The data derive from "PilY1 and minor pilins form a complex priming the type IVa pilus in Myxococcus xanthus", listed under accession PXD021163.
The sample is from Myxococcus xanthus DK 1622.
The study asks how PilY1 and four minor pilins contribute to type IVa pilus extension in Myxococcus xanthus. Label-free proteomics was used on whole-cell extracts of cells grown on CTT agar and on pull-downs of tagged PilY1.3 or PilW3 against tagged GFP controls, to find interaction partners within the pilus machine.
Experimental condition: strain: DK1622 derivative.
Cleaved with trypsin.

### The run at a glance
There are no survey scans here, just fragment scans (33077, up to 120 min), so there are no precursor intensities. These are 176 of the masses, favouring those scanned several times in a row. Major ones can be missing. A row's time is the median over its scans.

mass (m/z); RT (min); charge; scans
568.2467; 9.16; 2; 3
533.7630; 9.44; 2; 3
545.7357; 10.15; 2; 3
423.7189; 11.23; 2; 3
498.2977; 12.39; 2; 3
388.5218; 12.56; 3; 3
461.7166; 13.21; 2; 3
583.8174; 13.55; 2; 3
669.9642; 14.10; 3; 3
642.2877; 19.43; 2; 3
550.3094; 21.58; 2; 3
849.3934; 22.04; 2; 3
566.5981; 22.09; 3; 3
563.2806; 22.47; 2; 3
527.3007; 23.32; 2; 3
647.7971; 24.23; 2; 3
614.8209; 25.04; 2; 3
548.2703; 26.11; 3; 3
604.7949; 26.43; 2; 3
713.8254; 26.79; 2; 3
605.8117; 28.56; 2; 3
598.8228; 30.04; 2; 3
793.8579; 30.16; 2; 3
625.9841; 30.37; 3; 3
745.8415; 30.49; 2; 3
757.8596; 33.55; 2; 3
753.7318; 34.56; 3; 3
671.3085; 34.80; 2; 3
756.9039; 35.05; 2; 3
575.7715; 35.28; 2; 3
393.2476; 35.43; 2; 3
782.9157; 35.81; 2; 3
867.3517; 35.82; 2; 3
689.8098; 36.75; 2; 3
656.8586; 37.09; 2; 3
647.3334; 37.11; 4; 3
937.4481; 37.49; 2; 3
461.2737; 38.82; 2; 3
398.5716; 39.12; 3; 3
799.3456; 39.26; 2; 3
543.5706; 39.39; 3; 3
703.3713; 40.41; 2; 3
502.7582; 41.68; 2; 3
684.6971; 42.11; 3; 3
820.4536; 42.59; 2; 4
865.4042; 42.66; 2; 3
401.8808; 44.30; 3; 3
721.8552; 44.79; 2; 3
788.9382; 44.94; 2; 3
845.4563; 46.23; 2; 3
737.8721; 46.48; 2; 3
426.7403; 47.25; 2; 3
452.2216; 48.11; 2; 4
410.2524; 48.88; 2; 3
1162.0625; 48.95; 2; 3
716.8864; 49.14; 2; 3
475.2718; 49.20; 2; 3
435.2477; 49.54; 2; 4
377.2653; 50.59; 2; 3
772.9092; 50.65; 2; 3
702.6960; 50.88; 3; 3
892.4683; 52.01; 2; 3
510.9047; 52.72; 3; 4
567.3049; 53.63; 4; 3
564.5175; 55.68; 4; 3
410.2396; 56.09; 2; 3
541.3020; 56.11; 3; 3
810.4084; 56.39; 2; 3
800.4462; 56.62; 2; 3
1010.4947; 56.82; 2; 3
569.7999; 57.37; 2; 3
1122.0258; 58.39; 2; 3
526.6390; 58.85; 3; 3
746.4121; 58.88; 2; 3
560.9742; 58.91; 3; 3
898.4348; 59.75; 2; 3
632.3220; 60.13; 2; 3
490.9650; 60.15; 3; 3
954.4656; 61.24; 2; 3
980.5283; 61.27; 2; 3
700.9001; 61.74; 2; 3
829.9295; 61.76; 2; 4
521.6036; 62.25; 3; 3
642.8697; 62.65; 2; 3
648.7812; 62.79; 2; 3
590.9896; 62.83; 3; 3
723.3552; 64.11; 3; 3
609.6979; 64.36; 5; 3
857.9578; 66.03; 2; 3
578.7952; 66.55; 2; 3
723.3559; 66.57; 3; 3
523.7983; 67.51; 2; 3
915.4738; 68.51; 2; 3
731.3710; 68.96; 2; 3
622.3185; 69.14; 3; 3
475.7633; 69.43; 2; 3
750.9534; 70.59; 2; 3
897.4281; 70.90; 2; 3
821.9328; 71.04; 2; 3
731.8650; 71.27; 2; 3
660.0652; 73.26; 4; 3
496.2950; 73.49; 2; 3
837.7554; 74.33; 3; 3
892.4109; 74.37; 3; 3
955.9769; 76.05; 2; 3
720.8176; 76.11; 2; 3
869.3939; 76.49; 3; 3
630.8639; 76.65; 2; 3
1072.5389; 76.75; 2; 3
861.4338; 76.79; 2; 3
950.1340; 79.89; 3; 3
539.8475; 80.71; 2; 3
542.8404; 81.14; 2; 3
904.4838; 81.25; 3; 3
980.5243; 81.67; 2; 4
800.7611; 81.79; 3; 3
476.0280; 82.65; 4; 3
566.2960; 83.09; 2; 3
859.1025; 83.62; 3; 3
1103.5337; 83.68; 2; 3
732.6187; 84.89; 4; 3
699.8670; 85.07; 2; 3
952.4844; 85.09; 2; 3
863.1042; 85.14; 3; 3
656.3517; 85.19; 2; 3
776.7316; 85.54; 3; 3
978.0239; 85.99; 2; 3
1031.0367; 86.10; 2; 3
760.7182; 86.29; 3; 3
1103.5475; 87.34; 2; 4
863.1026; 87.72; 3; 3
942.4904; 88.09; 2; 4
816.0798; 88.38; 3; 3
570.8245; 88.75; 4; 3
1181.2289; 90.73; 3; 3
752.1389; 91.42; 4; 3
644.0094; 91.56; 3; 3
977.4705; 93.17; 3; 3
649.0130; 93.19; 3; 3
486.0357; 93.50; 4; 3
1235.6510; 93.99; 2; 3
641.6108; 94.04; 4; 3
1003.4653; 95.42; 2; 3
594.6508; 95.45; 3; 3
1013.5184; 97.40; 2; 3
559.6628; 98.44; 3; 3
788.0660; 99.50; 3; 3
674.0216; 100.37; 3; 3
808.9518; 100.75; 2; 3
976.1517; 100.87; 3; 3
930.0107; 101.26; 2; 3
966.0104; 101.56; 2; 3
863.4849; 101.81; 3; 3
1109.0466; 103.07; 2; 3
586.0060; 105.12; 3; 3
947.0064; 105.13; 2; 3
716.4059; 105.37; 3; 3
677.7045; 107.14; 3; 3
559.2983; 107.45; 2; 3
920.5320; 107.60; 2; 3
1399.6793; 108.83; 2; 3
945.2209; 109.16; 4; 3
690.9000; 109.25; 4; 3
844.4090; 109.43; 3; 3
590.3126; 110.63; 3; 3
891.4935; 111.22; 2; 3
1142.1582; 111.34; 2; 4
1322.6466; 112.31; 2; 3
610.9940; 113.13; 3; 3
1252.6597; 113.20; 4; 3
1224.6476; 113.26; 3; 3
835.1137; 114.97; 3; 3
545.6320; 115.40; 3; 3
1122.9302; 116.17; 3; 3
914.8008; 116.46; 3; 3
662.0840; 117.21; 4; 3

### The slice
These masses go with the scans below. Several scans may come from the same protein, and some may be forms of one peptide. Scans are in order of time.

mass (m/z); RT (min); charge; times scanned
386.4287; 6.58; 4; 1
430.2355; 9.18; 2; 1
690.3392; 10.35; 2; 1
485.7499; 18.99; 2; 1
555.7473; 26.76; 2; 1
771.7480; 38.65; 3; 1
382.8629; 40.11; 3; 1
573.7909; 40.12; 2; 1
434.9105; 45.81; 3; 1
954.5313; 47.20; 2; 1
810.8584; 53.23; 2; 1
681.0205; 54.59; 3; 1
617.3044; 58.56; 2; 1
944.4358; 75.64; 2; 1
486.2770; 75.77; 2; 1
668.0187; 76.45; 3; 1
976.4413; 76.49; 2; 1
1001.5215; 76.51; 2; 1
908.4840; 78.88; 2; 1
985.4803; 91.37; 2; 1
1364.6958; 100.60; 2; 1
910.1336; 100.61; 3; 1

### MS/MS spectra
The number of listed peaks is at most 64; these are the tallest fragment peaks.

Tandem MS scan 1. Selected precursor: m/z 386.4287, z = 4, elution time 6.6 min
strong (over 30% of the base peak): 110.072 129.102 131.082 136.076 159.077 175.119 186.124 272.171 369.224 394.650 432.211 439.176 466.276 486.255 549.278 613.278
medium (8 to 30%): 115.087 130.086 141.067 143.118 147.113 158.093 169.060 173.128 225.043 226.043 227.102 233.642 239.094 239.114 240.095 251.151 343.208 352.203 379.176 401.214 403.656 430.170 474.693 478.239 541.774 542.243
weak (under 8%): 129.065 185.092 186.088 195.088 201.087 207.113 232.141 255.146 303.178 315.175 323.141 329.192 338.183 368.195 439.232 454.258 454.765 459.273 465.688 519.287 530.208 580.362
Explained peaks:
* 175.119 = y_1 +R
* 272.171 = y_2 +P
* 369.224 = y_3 +P
* 466.276 = y_4 +P
* 233.642 = y_4++
* 403.656 = b_7++
* 439.176 = b_8++ +A
* 474.693 = b_9++ +A
* 158.093 = y_1-NH3
* 255.146 = y_2-NH3
* 394.650 = b_7-H2O++
* 430.170 = b_8-H2O++
* 465.688 = b_9-H2O++
* 530.208 = b_10-H2O++
* 110.072 = imm. H
Potential peptides:
1. EDHATHDAAEPPPR, near certain, 99%
From: Conserved domain protein (MXAN_2993, Q1D821)

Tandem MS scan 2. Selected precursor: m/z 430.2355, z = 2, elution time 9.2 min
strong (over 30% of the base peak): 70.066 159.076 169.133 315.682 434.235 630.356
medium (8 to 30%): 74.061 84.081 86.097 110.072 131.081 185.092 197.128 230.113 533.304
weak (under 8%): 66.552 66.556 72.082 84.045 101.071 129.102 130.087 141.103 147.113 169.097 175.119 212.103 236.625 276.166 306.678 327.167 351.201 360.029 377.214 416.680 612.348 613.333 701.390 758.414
Explained peaks:
* 175.119 = y_1 +R
* 276.166 = y_2 +T
* 377.214 = y_3 +T
* 434.235 = y_4 +G
* 533.304 = y_5 +V
* 630.356 = y_6 +P
* 315.682 = y_6++
* 701.390 = y_7 +A
* 351.201 = y_7++
* 758.414 = y_8 +G
* 159.076 = b_2 +TG
* 230.113 = b_3 +A
* 327.167 = b_4 +P
* 612.348 = y_6-H2O
* 613.333 = y_6-NH3
* 306.678 = y_6-H2O++
* 212.103 = b_3-H2O
* 74.061 = a_1
* 131.081 = a_2
* 141.103 = internal-AP-CO
* 169.097 = internal-AP
* 169.133 = internal-PV-CO
* 197.128 = internal-PV
* 70.066 = imm. P
* 72.082 = imm. V
Potential peptides:
1. TGAPVGTTR, near certain, 99%
From: Acetyltransferase, GNAT family (MXAN_1062, Q1DDF0)

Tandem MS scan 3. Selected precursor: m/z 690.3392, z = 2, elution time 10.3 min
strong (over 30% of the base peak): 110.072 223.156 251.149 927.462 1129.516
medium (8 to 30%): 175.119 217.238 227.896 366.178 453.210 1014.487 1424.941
Explained peaks:
* 175.119 = y_1 +R
* 927.462 = y_10
* 1014.487 = y_11 +S
* 1129.516 = y_12 +D
* 251.149 = b_2 +HL
* 366.178 = b_3 +D
* 453.210 = b_4 +S
* 223.156 = a_2
* 110.072 = imm. H
Potential peptides:
1. HLDSPPQGTGASGR, very likely, 90%
From: Conserved domain protein (MXAN_2993, Q1D821)

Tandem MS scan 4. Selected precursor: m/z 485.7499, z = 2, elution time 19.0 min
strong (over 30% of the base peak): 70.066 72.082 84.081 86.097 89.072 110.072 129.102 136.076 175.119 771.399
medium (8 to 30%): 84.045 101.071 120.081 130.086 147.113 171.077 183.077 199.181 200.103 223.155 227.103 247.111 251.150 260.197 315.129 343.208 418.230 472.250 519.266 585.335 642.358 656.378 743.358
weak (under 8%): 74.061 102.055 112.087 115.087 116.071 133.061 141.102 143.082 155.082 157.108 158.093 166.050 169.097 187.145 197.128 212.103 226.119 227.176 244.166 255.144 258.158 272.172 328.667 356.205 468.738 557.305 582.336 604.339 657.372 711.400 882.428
Explained peaks:
* 175.119 = y_1 +R
* 272.172 = y_2 +P
* 343.208 = y_3 +A
* 472.250 = y_4 +E
* 585.335 = y_5 +L
* 656.378 = y_6 +A
* 771.399 = y_7 +D
* 200.103 = b_2 +AQ
* 315.129 = b_3 +D
* 157.108 = y_1-H2O
* 158.093 = y_1-NH3
* 255.144 = y_2-NH3
* 882.428 = y_8-NH3
* 183.077 = b_2-NH3
* 141.102 = internal-AP-CO
* 169.097 = internal-AP
* 70.066 = imm. P
* 84.045 = imm. E-H2O
* 86.097 = imm. L/I
* 101.071 = imm. Q
* 102.055 = imm. E
* 112.087 = imm. R-NH3
Potential peptides:
1. AQDALEAPR, near certain, 99%
From: Conserved domain protein (MXAN_2993, Q1D821)

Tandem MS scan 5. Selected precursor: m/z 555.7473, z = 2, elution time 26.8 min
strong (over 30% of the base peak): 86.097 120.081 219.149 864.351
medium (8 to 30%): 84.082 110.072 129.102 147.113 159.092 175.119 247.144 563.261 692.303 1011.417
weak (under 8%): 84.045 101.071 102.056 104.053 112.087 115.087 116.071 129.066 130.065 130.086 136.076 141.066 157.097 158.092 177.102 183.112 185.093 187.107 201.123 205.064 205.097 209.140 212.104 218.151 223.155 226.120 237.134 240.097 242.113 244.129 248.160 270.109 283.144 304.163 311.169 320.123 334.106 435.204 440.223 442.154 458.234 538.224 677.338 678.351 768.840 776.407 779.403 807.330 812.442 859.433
Explained peaks:
* 175.119 = y_1 +R
* 435.204 = y_3 +ME
* 563.261 = y_4 +Q
* 692.303 = y_5 +E
* 864.351 = y_7 +GD
* 1011.417 = y_8 +F
* 247.144 = b_2 +VF
* 304.163 = b_3 +G
* 807.330 = b_7
* 158.092 = y_1-NH3
* 219.149 = a_2
* 177.102 = internal-FG-CO
* 205.097 = internal-FG
* 320.123 = internal-FGD
* 84.045 = imm. E-H2O
* 101.071 = imm. Q
* 102.056 = imm. E
* 104.053 = imm. M
* 112.087 = imm. R-NH3
* 120.081 = imm. F
Potential peptides:
1. VFGDEQMER, near certain, 99%
From: Conserved domain protein (MXAN_2993, Q1D821)

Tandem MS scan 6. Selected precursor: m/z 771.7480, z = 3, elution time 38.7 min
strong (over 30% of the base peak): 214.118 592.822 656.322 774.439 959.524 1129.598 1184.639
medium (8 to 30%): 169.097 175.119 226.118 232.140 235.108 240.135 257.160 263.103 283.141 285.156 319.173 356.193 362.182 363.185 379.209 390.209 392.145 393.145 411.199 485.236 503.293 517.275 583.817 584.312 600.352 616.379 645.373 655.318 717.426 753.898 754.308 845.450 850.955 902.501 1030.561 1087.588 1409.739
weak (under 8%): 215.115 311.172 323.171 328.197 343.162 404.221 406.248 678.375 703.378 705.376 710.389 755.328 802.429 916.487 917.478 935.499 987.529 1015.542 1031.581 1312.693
Explained peaks:
* 175.119 = y_1 +R
* 232.140 = y_2 +G
* 319.173 = y_3 +S
* 390.209 = y_4 +A
* 503.293 = y_5 +L
* 616.379 = y_6 +L
* 717.426 = y_7 +T
* 774.439 = y_8 +G
* 902.501 = y_9 +Q
* 959.524 = y_10 +G
* 1030.561 = y_11 +A
* 1087.588 = y_12 +G
* 1184.639 = y_13 +P
* 592.822 = y_13++
* 1312.693 = y_15 +GA
* 1409.739 = y_16 +P
* 705.376 = y_16++
* 753.898 = y_17++ +P
* 802.429 = y_18++ +P
* 850.955 = y_19++ +P
* 214.118 = b_3 +AAA
* 285.156 = b_4 +A
* 356.193 = b_5 +A
* 485.236 = b_6 +E
* 710.389 = b_8 +KP
* 404.221 = b_9++ +P
* 1129.598 = b_13
* 215.115 = y_2-NH3
* 379.209 = y_8-NH3++
* 583.817 = y_13-H2O++
* 584.312 = y_13-NH3++
* 257.160 = a_4
* 328.197 = a_5
* 169.097 = internal-AP
* 226.118 = internal-PGA
* 283.141 = internal-GAPG
* 323.171 = internal-PPGA
* 343.162 = internal-AAAE
* 411.199 = internal-PGAGQ
* 517.275 = internal-PPPPGA
Potential peptides:
1. AAAAAEKPPPPGAPGAGQGTLLASGR, near certain, 99%
From: Adventurous gliding motility protein AglU (aglU, Q1D806)

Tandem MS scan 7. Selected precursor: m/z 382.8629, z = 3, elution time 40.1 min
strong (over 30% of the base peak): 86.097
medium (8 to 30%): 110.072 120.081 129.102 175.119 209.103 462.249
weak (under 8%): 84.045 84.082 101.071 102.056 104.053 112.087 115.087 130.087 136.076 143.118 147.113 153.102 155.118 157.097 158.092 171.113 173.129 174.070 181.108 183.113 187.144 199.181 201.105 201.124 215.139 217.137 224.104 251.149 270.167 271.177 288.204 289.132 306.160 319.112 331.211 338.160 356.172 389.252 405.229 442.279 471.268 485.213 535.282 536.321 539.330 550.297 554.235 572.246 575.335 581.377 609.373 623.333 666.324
Explained peaks:
* 175.119 = y_1 +R
* 306.160 = y_2 +M
* 405.229 = y_3 +V
* 462.249 = y_4 +G
* 575.335 = y_5 +L
* 209.103 = b_2 +HA
* 356.172 = b_3 +F
* 485.213 = b_4 +E
* 572.246 = b_5 +S
* 158.092 = y_1-NH3
* 289.132 = y_2-NH3
* 338.160 = b_3-H2O
* 554.235 = b_5-H2O
* 181.108 = a_2
* 129.102 = internal-GV-CO
* 143.118 = internal-LG-CO
* 157.097 = internal-GV
* 171.113 = internal-LG
* 173.129 = internal-SL-CO
* 183.113 = internal-SL-H2O
* 201.124 = internal-SL
* 84.045 = imm. E-H2O
* 86.097 = imm. L/I
* 102.056 = imm. E
* 104.053 = imm. M
* 110.072 = imm. H
* 112.087 = imm. R-NH3
* 120.081 = imm. F
Potential peptides:
1. HAFESLGVMR, near certain, 99%
From: Acetyltransferase, GNAT family (MXAN_1062, Q1DDF0)

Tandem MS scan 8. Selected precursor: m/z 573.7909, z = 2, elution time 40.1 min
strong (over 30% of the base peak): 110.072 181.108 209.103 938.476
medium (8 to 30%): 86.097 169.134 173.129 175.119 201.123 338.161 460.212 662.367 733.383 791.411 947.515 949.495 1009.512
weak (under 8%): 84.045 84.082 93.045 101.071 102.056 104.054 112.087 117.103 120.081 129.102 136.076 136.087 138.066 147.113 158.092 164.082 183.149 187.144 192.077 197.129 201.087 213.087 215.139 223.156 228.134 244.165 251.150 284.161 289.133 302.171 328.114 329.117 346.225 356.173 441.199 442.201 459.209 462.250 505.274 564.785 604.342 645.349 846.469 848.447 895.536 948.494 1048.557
The same neutral mass as scan 7, in a different charge state and at about the same time. The peaks in common include that scan's b_2, b_3, y_1 and y_4.
Explained peaks:
* 175.119 = y_1 +R
* 462.250 = y_4 +GVM
* 662.367 = y_6 +SL
* 791.411 = y_7 +E
* 938.476 = y_8 +F
* 1009.512 = y_9 +A
* 209.103 = b_2 +HA
* 356.173 = b_3 +F
* 158.092 = y_1-NH3
* 289.133 = y_2-NH3
* 338.161 = b_3-H2O
* 181.108 = a_2
* 564.785 = p-H2O++
* 84.045 = imm. E-H2O
* 86.097 = imm. L/I
* 102.056 = imm. E
* 104.054 = imm. M
* 110.072 = imm. H
* 112.087 = imm. R-NH3
* 120.081 = imm. F
Potential peptides:
1. HAFESLGVMR, near certain, 99%
From: Acetyltransferase, GNAT family (MXAN_1062, Q1DDF0)
Likely also present: TVTLEVSSGVR, charge 2, m/z 574.32; its peaks: b_2 201.123, b_3 302.171, y_5 505.274, y_6 604.342, y_7 733.383, y_8 846.469, y_9 947.515

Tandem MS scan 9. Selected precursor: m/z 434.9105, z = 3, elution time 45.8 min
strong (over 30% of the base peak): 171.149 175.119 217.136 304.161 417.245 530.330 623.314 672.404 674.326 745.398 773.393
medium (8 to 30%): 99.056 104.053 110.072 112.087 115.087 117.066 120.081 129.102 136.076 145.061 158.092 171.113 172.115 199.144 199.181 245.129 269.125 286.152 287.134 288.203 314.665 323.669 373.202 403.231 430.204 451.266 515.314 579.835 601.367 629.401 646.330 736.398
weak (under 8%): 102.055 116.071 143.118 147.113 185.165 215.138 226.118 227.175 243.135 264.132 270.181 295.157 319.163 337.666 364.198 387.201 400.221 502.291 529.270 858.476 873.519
Explained peaks:
* 175.119 = y_1 +R
* 304.161 = y_2 +E
* 417.245 = y_3 +I
* 530.330 = y_4 +I
* 629.401 = y_5 +V
* 873.519 = y_7 +PF
* 515.314 = y_8++ +R
* 579.835 = y_9++ +E
* 145.061 = b_2 +GS
* 430.204 = b_4 +ER
* 264.132 = b_5++ +P
* 674.326 = b_6 +F
* 337.666 = b_6++
* 773.393 = b_7 +V
* 387.201 = b_7++
* 158.092 = y_1-NH3
* 286.152 = y_2-H2O
* 287.134 = y_2-NH3
* 400.221 = y_3-NH3
* 117.066 = a_2
* 646.330 = a_6
* 745.398 = a_7
* 199.181 = internal-II-CO
* 215.138 = internal-IE-CO
* 227.175 = internal-II
* 243.135 = internal-IE
* 245.129 = internal-PF
* 102.055 = imm. E
* 112.087 = imm. R-NH3
* 120.081 = imm. F
Potential peptides:
1. GSERPFVIIER, near certain, 99%
From: Acetyltransferase, GNAT family (MXAN_1062, Q1DDF0)
Likely also present: VVAVVDLR, charge 2, m/z 435.77; its peaks: b_2 199.144, b_3 270.181, y_2 288.203, y_3 403.231, y_5 601.367, y_6 672.404

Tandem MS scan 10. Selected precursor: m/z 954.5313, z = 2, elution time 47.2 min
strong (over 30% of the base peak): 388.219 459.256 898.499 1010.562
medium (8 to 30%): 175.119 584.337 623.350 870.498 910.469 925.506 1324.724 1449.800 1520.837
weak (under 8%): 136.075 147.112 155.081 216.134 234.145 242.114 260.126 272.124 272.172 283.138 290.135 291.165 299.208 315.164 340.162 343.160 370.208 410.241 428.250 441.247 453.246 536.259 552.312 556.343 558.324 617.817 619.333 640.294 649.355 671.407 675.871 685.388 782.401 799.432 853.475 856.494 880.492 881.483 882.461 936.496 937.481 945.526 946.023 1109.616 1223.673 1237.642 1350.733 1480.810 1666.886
Explained peaks:
* 147.112 = y_1 +K
* 234.145 = y_2 +S
* 291.165 = y_3 +G
* 388.219 = y_4 +P
* 459.256 = y_5 +A
* 558.324 = y_6 +V
* 671.407 = y_7 +L
* 856.494 = y_9 +GQ
* 1010.562 = y_11 +PG
* 1223.673 = y_13 +NV
* 1324.724 = y_14 +T
* 1480.810 = y_16 +GV
* 1666.886 = y_18 +GE
* 299.208 = b_3 +KLG
* 428.250 = b_4 +E
* 584.337 = b_6 +GV
* 685.388 = b_7 +T
* 799.432 = b_8 +N
* 898.499 = b_9 +V
* 1237.642 = b_13
* 619.333 = b_13++
* 1350.733 = b_14 +L
* 675.871 = b_14++
* 1449.800 = b_15 +V
* 1520.837 = b_16 +A
* 881.483 = b_19++ +PGS
* 216.134 = y_2-H2O
* 370.208 = y_4-H2O
* 441.247 = y_5-H2O
* 410.241 = b_4-H2O
* 782.401 = b_8-NH3
* 880.492 = b_9-H2O
* 556.343 = a_6
* 870.498 = a_9
* 945.526 = p-H2O++
* 946.023 = p-NH3++
* 155.081 = internal-PG
* 242.114 = internal-PGS
* 315.164 = internal-VTN
* 340.162 = internal-PGGQ
* 343.160 = internal-GEGV
* 453.246 = internal-PGGQL
* 552.312 = internal-PGGQLV
Potential peptides:
1. KLGEGVTNVPGGQLVAPGSK, near certain, 99%
From: Adventurous gliding motility protein AglU (aglU, Q1D806)

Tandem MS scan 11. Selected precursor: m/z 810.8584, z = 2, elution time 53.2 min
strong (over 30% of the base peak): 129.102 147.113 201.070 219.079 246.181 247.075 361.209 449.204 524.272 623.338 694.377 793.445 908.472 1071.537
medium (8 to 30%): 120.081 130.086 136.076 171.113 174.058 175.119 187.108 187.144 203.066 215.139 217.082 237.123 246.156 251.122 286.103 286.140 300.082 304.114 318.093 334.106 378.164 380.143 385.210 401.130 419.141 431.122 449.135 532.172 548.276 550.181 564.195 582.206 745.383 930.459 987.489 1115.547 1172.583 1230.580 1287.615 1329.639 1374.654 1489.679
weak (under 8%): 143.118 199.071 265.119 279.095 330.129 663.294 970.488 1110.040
Explained peaks:
* 147.113 = y_1 +K
* 246.181 = y_2 +V
* 361.209 = y_3 +D
* 524.272 = y_4 +Y
* 623.338 = y_5 +V
* 694.377 = y_6 +A
* 793.445 = y_7 +V
* 908.472 = y_8 +D
* 1071.537 = y_9 +Y
* 1172.583 = y_10 +T
* 1287.615 = y_11 +D
* 1374.654 = y_12 +S
* 1489.679 = y_13 +D
* 247.075 = b_2 +MD
* 334.106 = b_3 +S
* 449.135 = b_4 +D
* 550.181 = b_5 +T
* 129.102 = y_1-H2O
* 130.086 = y_1-NH3
* 431.122 = b_4-H2O
* 532.172 = b_5-H2O
* 219.079 = a_2
* 143.118 = internal-VA-CO
* 171.113 = internal-VA
* 199.071 = internal-DT-H2O
* 203.066 = internal-DS
* 217.082 = internal-DT
* 237.123 = internal-TY-CO
* 265.119 = internal-TY
* 286.103 = internal-SDT-H2O
* 286.140 = internal-DVA
* 300.082 = internal-DSD-H2O
* 304.114 = internal-SDT
* 318.093 = internal-DSD
* 378.164 = internal-YDV
* 380.143 = internal-DTY
* 385.210 = internal-DVAV
* 419.141 = internal-DSDT
* 449.204 = internal-YDVA
* 136.076 = imm. Y
Potential peptides:
1. MDSDTYDVAVYDVK, near certain, 99%
From: Adventurous gliding motility protein AglU (aglU, Q1D806)

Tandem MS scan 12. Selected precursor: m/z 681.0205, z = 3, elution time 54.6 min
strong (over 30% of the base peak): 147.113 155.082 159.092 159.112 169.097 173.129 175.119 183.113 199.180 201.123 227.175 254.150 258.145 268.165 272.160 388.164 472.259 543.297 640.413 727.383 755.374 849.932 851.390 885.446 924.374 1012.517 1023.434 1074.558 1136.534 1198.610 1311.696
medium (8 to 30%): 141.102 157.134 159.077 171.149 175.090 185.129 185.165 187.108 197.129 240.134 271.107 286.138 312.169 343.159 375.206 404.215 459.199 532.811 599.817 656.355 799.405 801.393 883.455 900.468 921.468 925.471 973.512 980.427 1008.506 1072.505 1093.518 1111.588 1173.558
Explained peaks:
* 147.113 = y_1 +K
* 375.206 = y_3 +PM
* 472.259 = y_4 +P
* 543.297 = y_5 +A
* 755.374 = y_7 +PD
* 1012.517 = y_9 +EK
* 1111.588 = y_10 +V
* 1198.610 = y_11 +S
* 599.817 = y_11++
* 1311.696 = y_12 +I
* 656.355 = y_12++
* 727.383 = y_14++ +AA
* 849.932 = y_17++ +GGM
* 885.446 = y_18++ +A
* 201.123 = b_2 +LS
* 272.160 = b_3 +A
* 183.113 = b_2-H2O
* 254.150 = b_3-H2O
* 173.129 = a_2
* 141.102 = internal-AP-CO
* 157.134 = internal-AI-CO
* 159.077 = internal-SA
* 159.112 = internal-SV-CO
* 169.097 = internal-AP
* 185.129 = internal-AI
* 187.108 = internal-SV
* 240.134 = internal-EK-H2O
* 258.145 = internal-EK
Potential peptides:
1. LSAAGGMAAISVEKPDAPPMK, near certain, 99%
From: Adventurous gliding motility protein AglU (aglU, Q1D806)

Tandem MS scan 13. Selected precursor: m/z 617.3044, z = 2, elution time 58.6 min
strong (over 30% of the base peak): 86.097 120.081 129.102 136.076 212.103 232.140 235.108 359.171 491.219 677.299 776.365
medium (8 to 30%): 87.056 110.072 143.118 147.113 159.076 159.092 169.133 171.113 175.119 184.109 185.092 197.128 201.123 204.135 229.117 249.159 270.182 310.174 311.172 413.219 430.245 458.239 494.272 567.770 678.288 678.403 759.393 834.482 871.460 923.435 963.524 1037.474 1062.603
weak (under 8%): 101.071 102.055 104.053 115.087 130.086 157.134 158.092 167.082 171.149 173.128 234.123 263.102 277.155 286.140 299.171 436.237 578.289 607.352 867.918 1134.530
Explained peaks:
* 175.119 = y_1 +R
* 232.140 = y_2 +G
* 491.219 = y_5 +GSD
* 677.299 = y_6 +W
* 776.365 = y_7 +V
* 923.435 = y_8 +F
* 1037.474 = y_9 +N
* 1134.530 = y_10 +P
* 567.770 = y_10++
* 197.128 = b_2 +VP
* 311.172 = b_3 +N
* 458.239 = b_4 +F
* 158.092 = y_1-NH3
* 169.133 = a_2
* 430.245 = a_4
* 359.171 = internal-PNF
* 87.056 = imm. N
* 120.081 = imm. F
* 159.092 = imm. W
Potential peptides:
1. VPNFVWGSDGR, near certain, 99%
From: Adventurous gliding motility protein AglU (aglU, Q1D806)

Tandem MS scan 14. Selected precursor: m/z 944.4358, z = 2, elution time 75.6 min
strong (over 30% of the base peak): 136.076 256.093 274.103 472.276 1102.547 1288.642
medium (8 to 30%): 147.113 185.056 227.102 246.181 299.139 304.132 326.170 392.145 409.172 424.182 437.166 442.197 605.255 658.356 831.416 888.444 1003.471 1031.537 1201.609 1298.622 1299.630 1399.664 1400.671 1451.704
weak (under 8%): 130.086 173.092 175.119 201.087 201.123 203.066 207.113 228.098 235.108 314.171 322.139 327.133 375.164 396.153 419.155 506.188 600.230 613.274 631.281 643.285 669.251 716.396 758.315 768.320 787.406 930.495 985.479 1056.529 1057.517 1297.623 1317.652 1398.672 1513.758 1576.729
Explained peaks:
* 147.113 = y_1 +K
* 246.181 = y_2 +V
* 472.276 = y_4 +PE
* 658.356 = y_5 +W
* 787.406 = y_6 +E
* 888.444 = y_7 +T
* 1003.471 = y_8 +D
* 1102.547 = y_9 +V
* 1201.609 = y_10 +V
* 1288.642 = y_11 +S
* 1451.704 = y_12 +Y
* 203.066 = b_2 +DS
* 274.103 = b_3 +A
* 437.166 = b_4 +Y
* 600.230 = b_5 +Y
* 130.086 = y_1-NH3
* 185.056 = b_2-H2O
* 256.093 = b_3-H2O
* 419.155 = b_4-H2O
* 669.251 = b_6-H2O
* 768.320 = b_7-H2O
* 409.172 = a_4
* 207.113 = internal-AY-CO
* 227.102 = internal-PE
* 235.108 = internal-AY
* 299.139 = internal-YY-CO
* 314.171 = internal-VVD
* 322.139 = internal-SAY
* 326.170 = internal-PEV
* 327.133 = internal-YY
* 136.076 = imm. Y
Potential peptides:
1. DSAYYSVVDTEWPEVK, near certain, 99%
From: Acetyltransferase, GNAT family (MXAN_1062, Q1DDF0)
Likely also present: TAMALTGNAALLDSSYMR, charge 2, m/z 943.46; its peaks: b_2 173.092, y_1 175.119, b_3 304.132, y_5 643.285, y_6 758.315, y_12 1297.623, y_13 1398.672

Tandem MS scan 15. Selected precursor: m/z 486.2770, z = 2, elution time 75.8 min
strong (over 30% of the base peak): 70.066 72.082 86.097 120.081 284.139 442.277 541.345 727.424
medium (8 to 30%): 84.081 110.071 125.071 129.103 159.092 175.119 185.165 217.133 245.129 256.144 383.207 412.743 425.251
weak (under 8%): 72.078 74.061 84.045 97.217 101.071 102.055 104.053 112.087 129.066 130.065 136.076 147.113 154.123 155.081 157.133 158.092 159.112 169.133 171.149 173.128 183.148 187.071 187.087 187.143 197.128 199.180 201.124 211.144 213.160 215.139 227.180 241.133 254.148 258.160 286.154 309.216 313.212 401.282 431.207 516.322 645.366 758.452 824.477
Explained peaks:
* 175.119 = y_1 +R
* 442.277 = y_4 +PGI
* 541.345 = y_5 +V
* 727.424 = y_6 +W
* 824.477 = y_7 +P
* 412.743 = y_7++
* 245.129 = b_2 +FP
* 431.207 = b_3 +W
* 158.092 = y_1-NH3
* 425.251 = y_4-NH3
* 217.133 = a_2
* 155.081 = internal-PG
* 169.133 = internal-VP-CO
* 197.128 = internal-VP
* 254.148 = internal-VPG
* 256.144 = internal-PW-CO
* 258.160 = internal-WV-CO
* 284.139 = internal-PW
* 286.154 = internal-WV
* 383.207 = internal-PWV
* 70.066 = imm. P
* 72.082 = imm. V
* 86.097 = imm. L/I
* 112.087 = imm. R-NH3
* 120.081 = imm. F
* 159.092 = imm. W
Potential peptides:
1. FPWVPGIR, likely, 75%

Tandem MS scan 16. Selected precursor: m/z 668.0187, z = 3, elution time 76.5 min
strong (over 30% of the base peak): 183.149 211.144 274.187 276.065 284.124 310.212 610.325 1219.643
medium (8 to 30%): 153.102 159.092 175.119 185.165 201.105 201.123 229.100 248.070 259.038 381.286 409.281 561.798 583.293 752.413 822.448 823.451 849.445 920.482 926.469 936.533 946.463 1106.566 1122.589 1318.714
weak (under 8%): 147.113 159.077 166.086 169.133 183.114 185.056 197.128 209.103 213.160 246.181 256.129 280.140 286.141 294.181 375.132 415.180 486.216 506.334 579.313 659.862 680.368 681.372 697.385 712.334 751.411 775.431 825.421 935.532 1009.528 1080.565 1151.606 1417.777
Explained peaks:
* 175.119 = y_1 +R
* 274.187 = y_2 +V
* 583.293 = y_5 +GHD
* 712.334 = y_6 +E
* 825.421 = y_7 +L
* 926.469 = y_8 +T
* 1122.589 = y_10 +PV
* 561.798 = y_10++
* 1219.643 = y_11 +P
* 610.325 = y_11++
* 1318.714 = y_12 +V
* 659.862 = y_12++
* 1417.777 = y_13 +V
* 276.065 = b_2 +DC[Carbamidomethyl]
* 375.132 = b_3 +V
* 248.070 = a_2
* 294.181 = internal-VPP
* 310.212 = internal-VPL
* 409.281 = internal-VPLV
* 506.334 = internal-PLVVP
Potential peptides:
1. DC[Carbamidomethyl]VPLVVPPVTLEGHDVR, near certain, 99%
From: Acetyltransferase, GNAT family (MXAN_1062, Q1DDF0)

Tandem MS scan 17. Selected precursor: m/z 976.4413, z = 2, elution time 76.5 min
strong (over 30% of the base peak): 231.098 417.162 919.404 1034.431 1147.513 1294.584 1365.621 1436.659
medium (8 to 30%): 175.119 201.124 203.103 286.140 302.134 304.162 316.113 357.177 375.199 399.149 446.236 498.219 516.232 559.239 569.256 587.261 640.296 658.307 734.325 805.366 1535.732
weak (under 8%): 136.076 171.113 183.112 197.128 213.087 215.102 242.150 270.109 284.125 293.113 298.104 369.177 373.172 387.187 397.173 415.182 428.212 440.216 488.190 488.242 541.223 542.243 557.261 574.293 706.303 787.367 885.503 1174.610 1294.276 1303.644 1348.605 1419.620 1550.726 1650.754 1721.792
Explained peaks:
* 175.119 = y_1 +R
* 304.162 = y_2 +E
* 375.199 = y_3 +A
* 446.236 = y_4 +A
* 574.293 = y_5 +Q
* 734.325 = y_6 +C[Carbamidomethyl]
* 919.404 = y_8 +NA
* 1034.431 = y_9 +D
* 1294.584 = y_11 +FI
* 1365.621 = y_12 +A
* 1436.659 = y_13 +A
* 1535.732 = y_14 +V
* 1650.754 = y_15 +D
* 1721.792 = y_16 +A
* 231.098 = b_2 +TE
* 302.134 = b_3 +A
* 417.162 = b_4 +D
* 516.232 = b_5 +V
* 658.307 = b_7 +AA
* 805.366 = b_8 +F
* 1348.605 = y_12-NH3
* 1419.620 = y_13-NH3
* 213.087 = b_2-H2O
* 284.125 = b_3-H2O
* 399.149 = b_4-H2O
* 498.219 = b_5-H2O
* 569.256 = b_6-H2O
* 640.296 = b_7-H2O
* 787.367 = b_8-H2O
* 203.103 = a_2
* 171.113 = internal-VA
* 215.102 = internal-DV
* 242.150 = internal-VAA
* 286.140 = internal-ADV
* 298.104 = internal-EAD-H2O
* 316.113 = internal-EAD
* 357.177 = internal-ADVA
* 415.182 = internal-EADV
Potential peptides:
1. TEADVAAFIDNAC[Carbamidomethyl]QAAER, near certain, 99%
From: Acetyltransferase, GNAT family (MXAN_1062, Q1DDF0)

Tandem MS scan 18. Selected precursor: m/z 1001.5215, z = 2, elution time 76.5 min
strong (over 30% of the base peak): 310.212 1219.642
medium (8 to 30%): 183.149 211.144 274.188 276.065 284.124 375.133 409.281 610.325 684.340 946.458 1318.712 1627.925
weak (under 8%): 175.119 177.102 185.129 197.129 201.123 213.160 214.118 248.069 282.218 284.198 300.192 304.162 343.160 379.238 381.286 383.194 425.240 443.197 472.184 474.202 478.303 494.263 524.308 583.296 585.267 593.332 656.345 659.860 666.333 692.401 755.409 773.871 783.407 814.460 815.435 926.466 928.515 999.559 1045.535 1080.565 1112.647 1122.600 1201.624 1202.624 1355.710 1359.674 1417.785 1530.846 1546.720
The same neutral mass as scan 16, at another charge and at about the same time. Recurring here: scan 16's y_5, y_8, y_10, y_11, y_11++, y_12, y_12++ and y_13.
Explained peaks:
* 175.119 = y_1 +R
* 274.188 = y_2 +V
* 583.296 = y_5 +GHD
* 926.466 = y_8 +TLE
* 1122.600 = y_10 +PV
* 1219.642 = y_11 +P
* 610.325 = y_11++
* 1318.712 = y_12 +V
* 659.860 = y_12++
* 1417.785 = y_13 +V
* 1627.925 = y_15 +PL
* 814.460 = y_15++
* 276.065 = b_2 +DC[Carbamidomethyl]
* 375.133 = b_3 +V
* 472.184 = b_4 +P
* 585.267 = b_5 +L
* 684.340 = b_6 +V
* 783.407 = b_7 +V
* 1201.624 = y_11-H2O
* 1202.624 = y_11-NH3
* 666.333 = b_6-H2O
* 248.069 = a_2
* 656.345 = a_6
* 755.409 = a_7
* 183.149 = internal-PL-CO
* 197.129 = internal-VP
* 201.123 = internal-VT
* 211.144 = internal-PL
* 213.160 = internal-LV
* 310.212 = internal-VPL
* 409.281 = internal-VPLV
Potential peptides:
1. DC[Carbamidomethyl]VPLVVPPVTLEGHDVR, near certain, 99%
From: Acetyltransferase, GNAT family (MXAN_1062, Q1DDF0)

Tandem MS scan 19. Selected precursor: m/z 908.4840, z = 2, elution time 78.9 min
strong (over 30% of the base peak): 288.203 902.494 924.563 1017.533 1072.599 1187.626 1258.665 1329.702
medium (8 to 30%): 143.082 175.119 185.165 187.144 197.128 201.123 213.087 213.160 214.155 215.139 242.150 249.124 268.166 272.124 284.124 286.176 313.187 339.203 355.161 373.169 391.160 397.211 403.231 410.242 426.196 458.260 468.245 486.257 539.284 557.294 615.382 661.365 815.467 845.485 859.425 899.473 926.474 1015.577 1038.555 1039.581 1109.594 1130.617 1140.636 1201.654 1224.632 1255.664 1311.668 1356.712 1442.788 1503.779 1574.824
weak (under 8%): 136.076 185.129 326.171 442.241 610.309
Explained peaks:
* 175.119 = y_1 +R
* 288.203 = y_2 +L
* 403.231 = y_3 +D
* 615.382 = y_5 +VI
* 815.467 = y_7 +AE
* 902.494 = y_8 +S
* 1015.577 = y_9 +I
* 1072.599 = y_10 +G
* 1187.626 = y_11 +D
* 1258.665 = y_12 +A
* 1329.702 = y_13 +A
* 1442.788 = y_14 +L
* 143.082 = b_2 +AA
* 272.124 = b_3 +E
* 373.169 = b_4 +T
* 486.257 = b_5 +L
* 557.294 = b_6 +A
* 355.161 = b_4-H2O
* 468.245 = b_5-H2O
* 539.284 = b_6-H2O
* 458.260 = a_5
* 899.473 = p-NH3++
* 185.129 = internal-LA
* 185.165 = internal-VI-CO
* 187.144 = internal-TL-CO
* 197.128 = internal-TL-H2O
* 201.123 = internal-IS
* 213.160 = internal-VI
* 215.139 = internal-TL
* 268.166 = internal-TLA-H2O
* 286.176 = internal-TLA
Potential peptides:
1. AAETLAADGISAEVIDLR as its M+1 isotope, very likely, 90%
From: 2-oxoisovalerate dehydrogenase complex, E1 component, beta subunit (MXAN_4565, Q1D3P0)

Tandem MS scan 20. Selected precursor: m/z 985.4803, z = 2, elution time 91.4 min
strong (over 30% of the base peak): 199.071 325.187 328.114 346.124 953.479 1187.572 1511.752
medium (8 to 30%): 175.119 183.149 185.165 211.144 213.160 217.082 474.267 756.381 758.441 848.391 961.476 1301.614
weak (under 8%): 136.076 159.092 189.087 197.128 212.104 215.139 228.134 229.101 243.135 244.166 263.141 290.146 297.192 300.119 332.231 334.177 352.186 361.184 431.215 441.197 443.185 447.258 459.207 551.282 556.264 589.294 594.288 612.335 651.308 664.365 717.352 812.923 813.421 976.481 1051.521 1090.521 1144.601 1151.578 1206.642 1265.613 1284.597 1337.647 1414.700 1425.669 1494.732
Explained peaks:
* 175.119 = y_1 +R
* 290.146 = y_2 +D
* 361.184 = y_3 +A
* 474.267 = y_4 +I
* 589.294 = y_5 +D
* 717.352 = y_6 +Q
* 848.391 = y_7 +M
* 961.476 = y_8 +L
* 1090.521 = y_9 +E
* 1187.572 = y_10 +P
* 594.288 = y_10++
* 1301.614 = y_11 +N
* 651.308 = y_11++
* 1414.700 = y_12 +I
* 1511.752 = y_13 +P
* 756.381 = y_13++
* 812.923 = y_14++ +I
* 217.082 = b_2 +DT
* 346.124 = b_3 +E
* 459.207 = b_4 +I
* 556.264 = b_5 +P
* 1284.597 = y_11-NH3
* 1494.732 = y_13-NH3
* 199.071 = b_2-H2O
* 328.114 = b_3-H2O
* 441.197 = b_4-H2O
* 189.087 = a_2
* 431.215 = a_4
* 976.481 = p-H2O++
* 183.149 = internal-IP-CO
* 211.144 = internal-IP
* 212.104 = internal-NP
* 215.139 = internal-EI-CO
* 228.134 = internal-IN
* 243.135 = internal-EI
* 325.187 = internal-PIN
* 551.282 = internal-PINPE
* 664.365 = internal-PINPEL
* 813.421 = y_14++ isotope
Potential peptides:
1. DTEIPINPELMQDIADR, near certain, 99%
From: BatA protein (batA, Q1D0M2)

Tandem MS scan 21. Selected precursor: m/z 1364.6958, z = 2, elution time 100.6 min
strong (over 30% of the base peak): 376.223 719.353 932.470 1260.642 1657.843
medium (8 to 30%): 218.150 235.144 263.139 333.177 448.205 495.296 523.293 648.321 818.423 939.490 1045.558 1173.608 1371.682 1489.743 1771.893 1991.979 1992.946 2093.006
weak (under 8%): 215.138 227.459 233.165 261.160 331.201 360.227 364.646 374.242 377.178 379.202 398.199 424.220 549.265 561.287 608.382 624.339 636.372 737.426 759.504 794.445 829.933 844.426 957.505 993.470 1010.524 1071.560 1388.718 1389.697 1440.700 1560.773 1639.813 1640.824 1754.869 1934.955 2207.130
Explained peaks:
* 218.150 = y_2 +AK
* 333.177 = y_3 +D
* 448.205 = y_4 +D
* 561.287 = y_5 +L
* 648.321 = y_6 +S
* 719.353 = y_7 +A
* 818.423 = y_8 +V
* 932.470 = y_9 +N
* 1045.558 = y_10 +L
* 1173.608 = y_12 +GA
* 1260.642 = y_13 +S
* 1388.718 = y_14 +Q
* 1489.743 = y_15 +T
* 1560.773 = y_16 +A
* 1657.843 = y_17 +P
* 1771.893 = y_18 +N
* 1934.955 = y_19 +Y
* 1991.979 = y_20 +G
* 2093.006 = y_21 +T
* 263.139 = b_2 +YV
* 376.223 = b_3 +L
* 523.293 = b_4 +F
* 636.372 = b_5 +L
* 737.426 = b_6 +T
* 794.445 = b_7 +G
* 957.505 = b_8 +Y
* 1071.560 = b_9 +N
* 1371.682 = y_14-NH3
* 1639.813 = y_17-H2O
* 1640.824 = y_17-NH3
* 1754.869 = y_18-NH3
* 939.490 = b_8-H2O
* 235.144 = a_2
* 495.296 = a_4
* 608.382 = a_5
* 215.138 = internal-LT
* 233.165 = internal-LF-CO
* 261.160 = internal-LF
* 360.227 = internal-VLF
* 374.242 = internal-LFL
Potential peptides:
1. YVLFLTGYNPATQSGALNVASLDDAK, near certain, 99%
From: Adventurous gliding motility protein AglU (aglU, Q1D806)

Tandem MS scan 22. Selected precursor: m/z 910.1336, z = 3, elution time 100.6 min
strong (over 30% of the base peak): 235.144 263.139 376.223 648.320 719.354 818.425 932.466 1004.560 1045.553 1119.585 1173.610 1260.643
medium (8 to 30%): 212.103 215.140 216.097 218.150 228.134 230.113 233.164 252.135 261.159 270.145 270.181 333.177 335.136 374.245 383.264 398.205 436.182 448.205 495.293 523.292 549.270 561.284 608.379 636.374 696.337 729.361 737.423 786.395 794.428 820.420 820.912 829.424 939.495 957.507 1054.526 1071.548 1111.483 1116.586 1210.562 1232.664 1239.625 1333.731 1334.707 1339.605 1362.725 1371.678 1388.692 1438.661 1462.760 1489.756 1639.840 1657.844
Same neutral mass as scan 21, at another charge and at about the same time. Shared peaks include scan 21's y_8, y_9, y_10, y_12, y_13, y_14, y_15 and y_17.
Explained peaks:
* 218.150 = y_2 +AK
* 333.177 = y_3 +D
* 448.205 = y_4 +D
* 561.284 = y_5 +L
* 648.320 = y_6 +S
* 719.354 = y_7 +A
* 818.425 = y_8 +V
* 932.466 = y_9 +N
* 1045.553 = y_10 +L
* 1116.586 = y_11 +A
* 1173.610 = y_12 +G
* 1260.643 = y_13 +S
* 1388.692 = y_14 +Q
* 1489.756 = y_15 +T
* 1657.844 = y_17 +PA
* 829.424 = y_17++
* 263.139 = b_2 +YV
* 376.223 = b_3 +L
* 523.292 = b_4 +F
* 636.374 = b_5 +L
* 737.423 = b_6 +T
* 957.507 = b_8 +GY
* 1071.548 = b_9 +N
* 1371.678 = y_14-NH3
* 1639.840 = y_17-H2O
* 820.420 = y_17-H2O++
* 820.912 = y_17-NH3++
* 939.495 = b_8-H2O
* 1054.526 = b_9-NH3
* 235.144 = a_2
* 495.293 = a_4
* 608.379 = a_5
* 212.103 = internal-NP
* 215.140 = internal-LT
* 216.097 = internal-QS
* 228.134 = internal-LN
* 230.113 = internal-TQ
* 233.164 = internal-LF-CO
* 252.135 = internal-PAT-H2O
* 261.159 = internal-LF
* 270.145 = internal-PAT
* 335.136 = internal-GYN
* 374.245 = internal-LFL
* 398.205 = internal-PATQ
* 436.182 = internal-TGYN
Potential peptides:
1. YVLFLTGYNPATQSGALNVASLDDAK, near certain, 99%
From: Adventurous gliding motility protein AglU (aglU, Q1D806)

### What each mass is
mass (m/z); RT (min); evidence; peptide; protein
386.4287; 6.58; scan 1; EDHATHDAAEPPPR; Conserved domain protein (Q1D821)
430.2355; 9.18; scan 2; TGAPVGTTR; Acetyltransferase, GNAT family (Q1DDF0)
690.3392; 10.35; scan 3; HLDSPPQGTGASGR; Conserved domain protein (Q1D821)
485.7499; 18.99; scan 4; AQDALEAPR; Conserved domain protein (Q1D821)
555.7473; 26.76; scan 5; VFGDEQMER; Conserved domain protein (Q1D821)
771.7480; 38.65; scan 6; AAAAAEKPPPPGAPGAGQGTLLASGR; aglU
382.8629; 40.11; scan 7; HAFESLGVMR; Acetyltransferase, GNAT family (Q1DDF0)
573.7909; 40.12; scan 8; HAFESLGVMR; Acetyltransferase, GNAT family (Q1DDF0)
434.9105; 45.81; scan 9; GSERPFVIIER; Acetyltransferase, GNAT family (Q1DDF0)
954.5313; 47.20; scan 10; KLGEGVTNVPGGQLVAPGSK; aglU
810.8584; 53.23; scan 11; MDSDTYDVAVYDVK; aglU
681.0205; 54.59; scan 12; LSAAGGMAAISVEKPDAPPMK; aglU
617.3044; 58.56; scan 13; VPNFVWGSDGR; aglU
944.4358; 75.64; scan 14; DSAYYSVVDTEWPEVK; Acetyltransferase, GNAT family (Q1DDF0)
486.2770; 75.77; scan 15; FPWVPGIR (uncertain); -
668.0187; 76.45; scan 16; DC[Carbamidomethyl]VPLVVPPVTLEGHDVR; Acetyltransferase, GNAT family (Q1DDF0)
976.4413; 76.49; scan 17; TEADVAAFIDNAC[Carbamidomethyl]QAAER; Acetyltransferase, GNAT family (Q1DDF0)
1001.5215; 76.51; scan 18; DC[Carbamidomethyl]VPLVVPPVTLEGHDVR; Acetyltransferase, GNAT family (Q1DDF0)
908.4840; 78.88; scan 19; AAETLAADGISAEVIDLR as its M+1 isotope; 2-oxoisovalerate dehydrogenase complex, E1 component, beta subunit (Q1D3P0)
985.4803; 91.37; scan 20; DTEIPINPELMQDIADR; batA
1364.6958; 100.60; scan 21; YVLFLTGYNPATQSGALNVASLDDAK; aglU
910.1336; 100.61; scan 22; YVLFLTGYNPATQSGALNVASLDDAK; aglU

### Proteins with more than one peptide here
- Scans 1, 3, 4 and 5: 4 peptides of Conserved domain protein (MXAN_2993, Q1D821). These scans cover residues 261-269, 274-282, 648-661 and 762-775 of its 784 residues.
- Scans 2, 7, 8, 9, 14, 16, 17 and 18: 6 peptides of Acetyltransferase, GNAT family (MXAN_1062, Q1DDF0). These scans cover residues 15-32, 62-90, 92-100, 138-147 and 187-202 of its 216 residues.
- Scans 6, 10, 11, 12, 13, 21 and 22: 6 peptides of Adventurous gliding motility protein AglU (aglU, Q1D806). These scans cover residues 43-68, 116-161, 226-246, 382-392 and 490-503 of its 547 residues.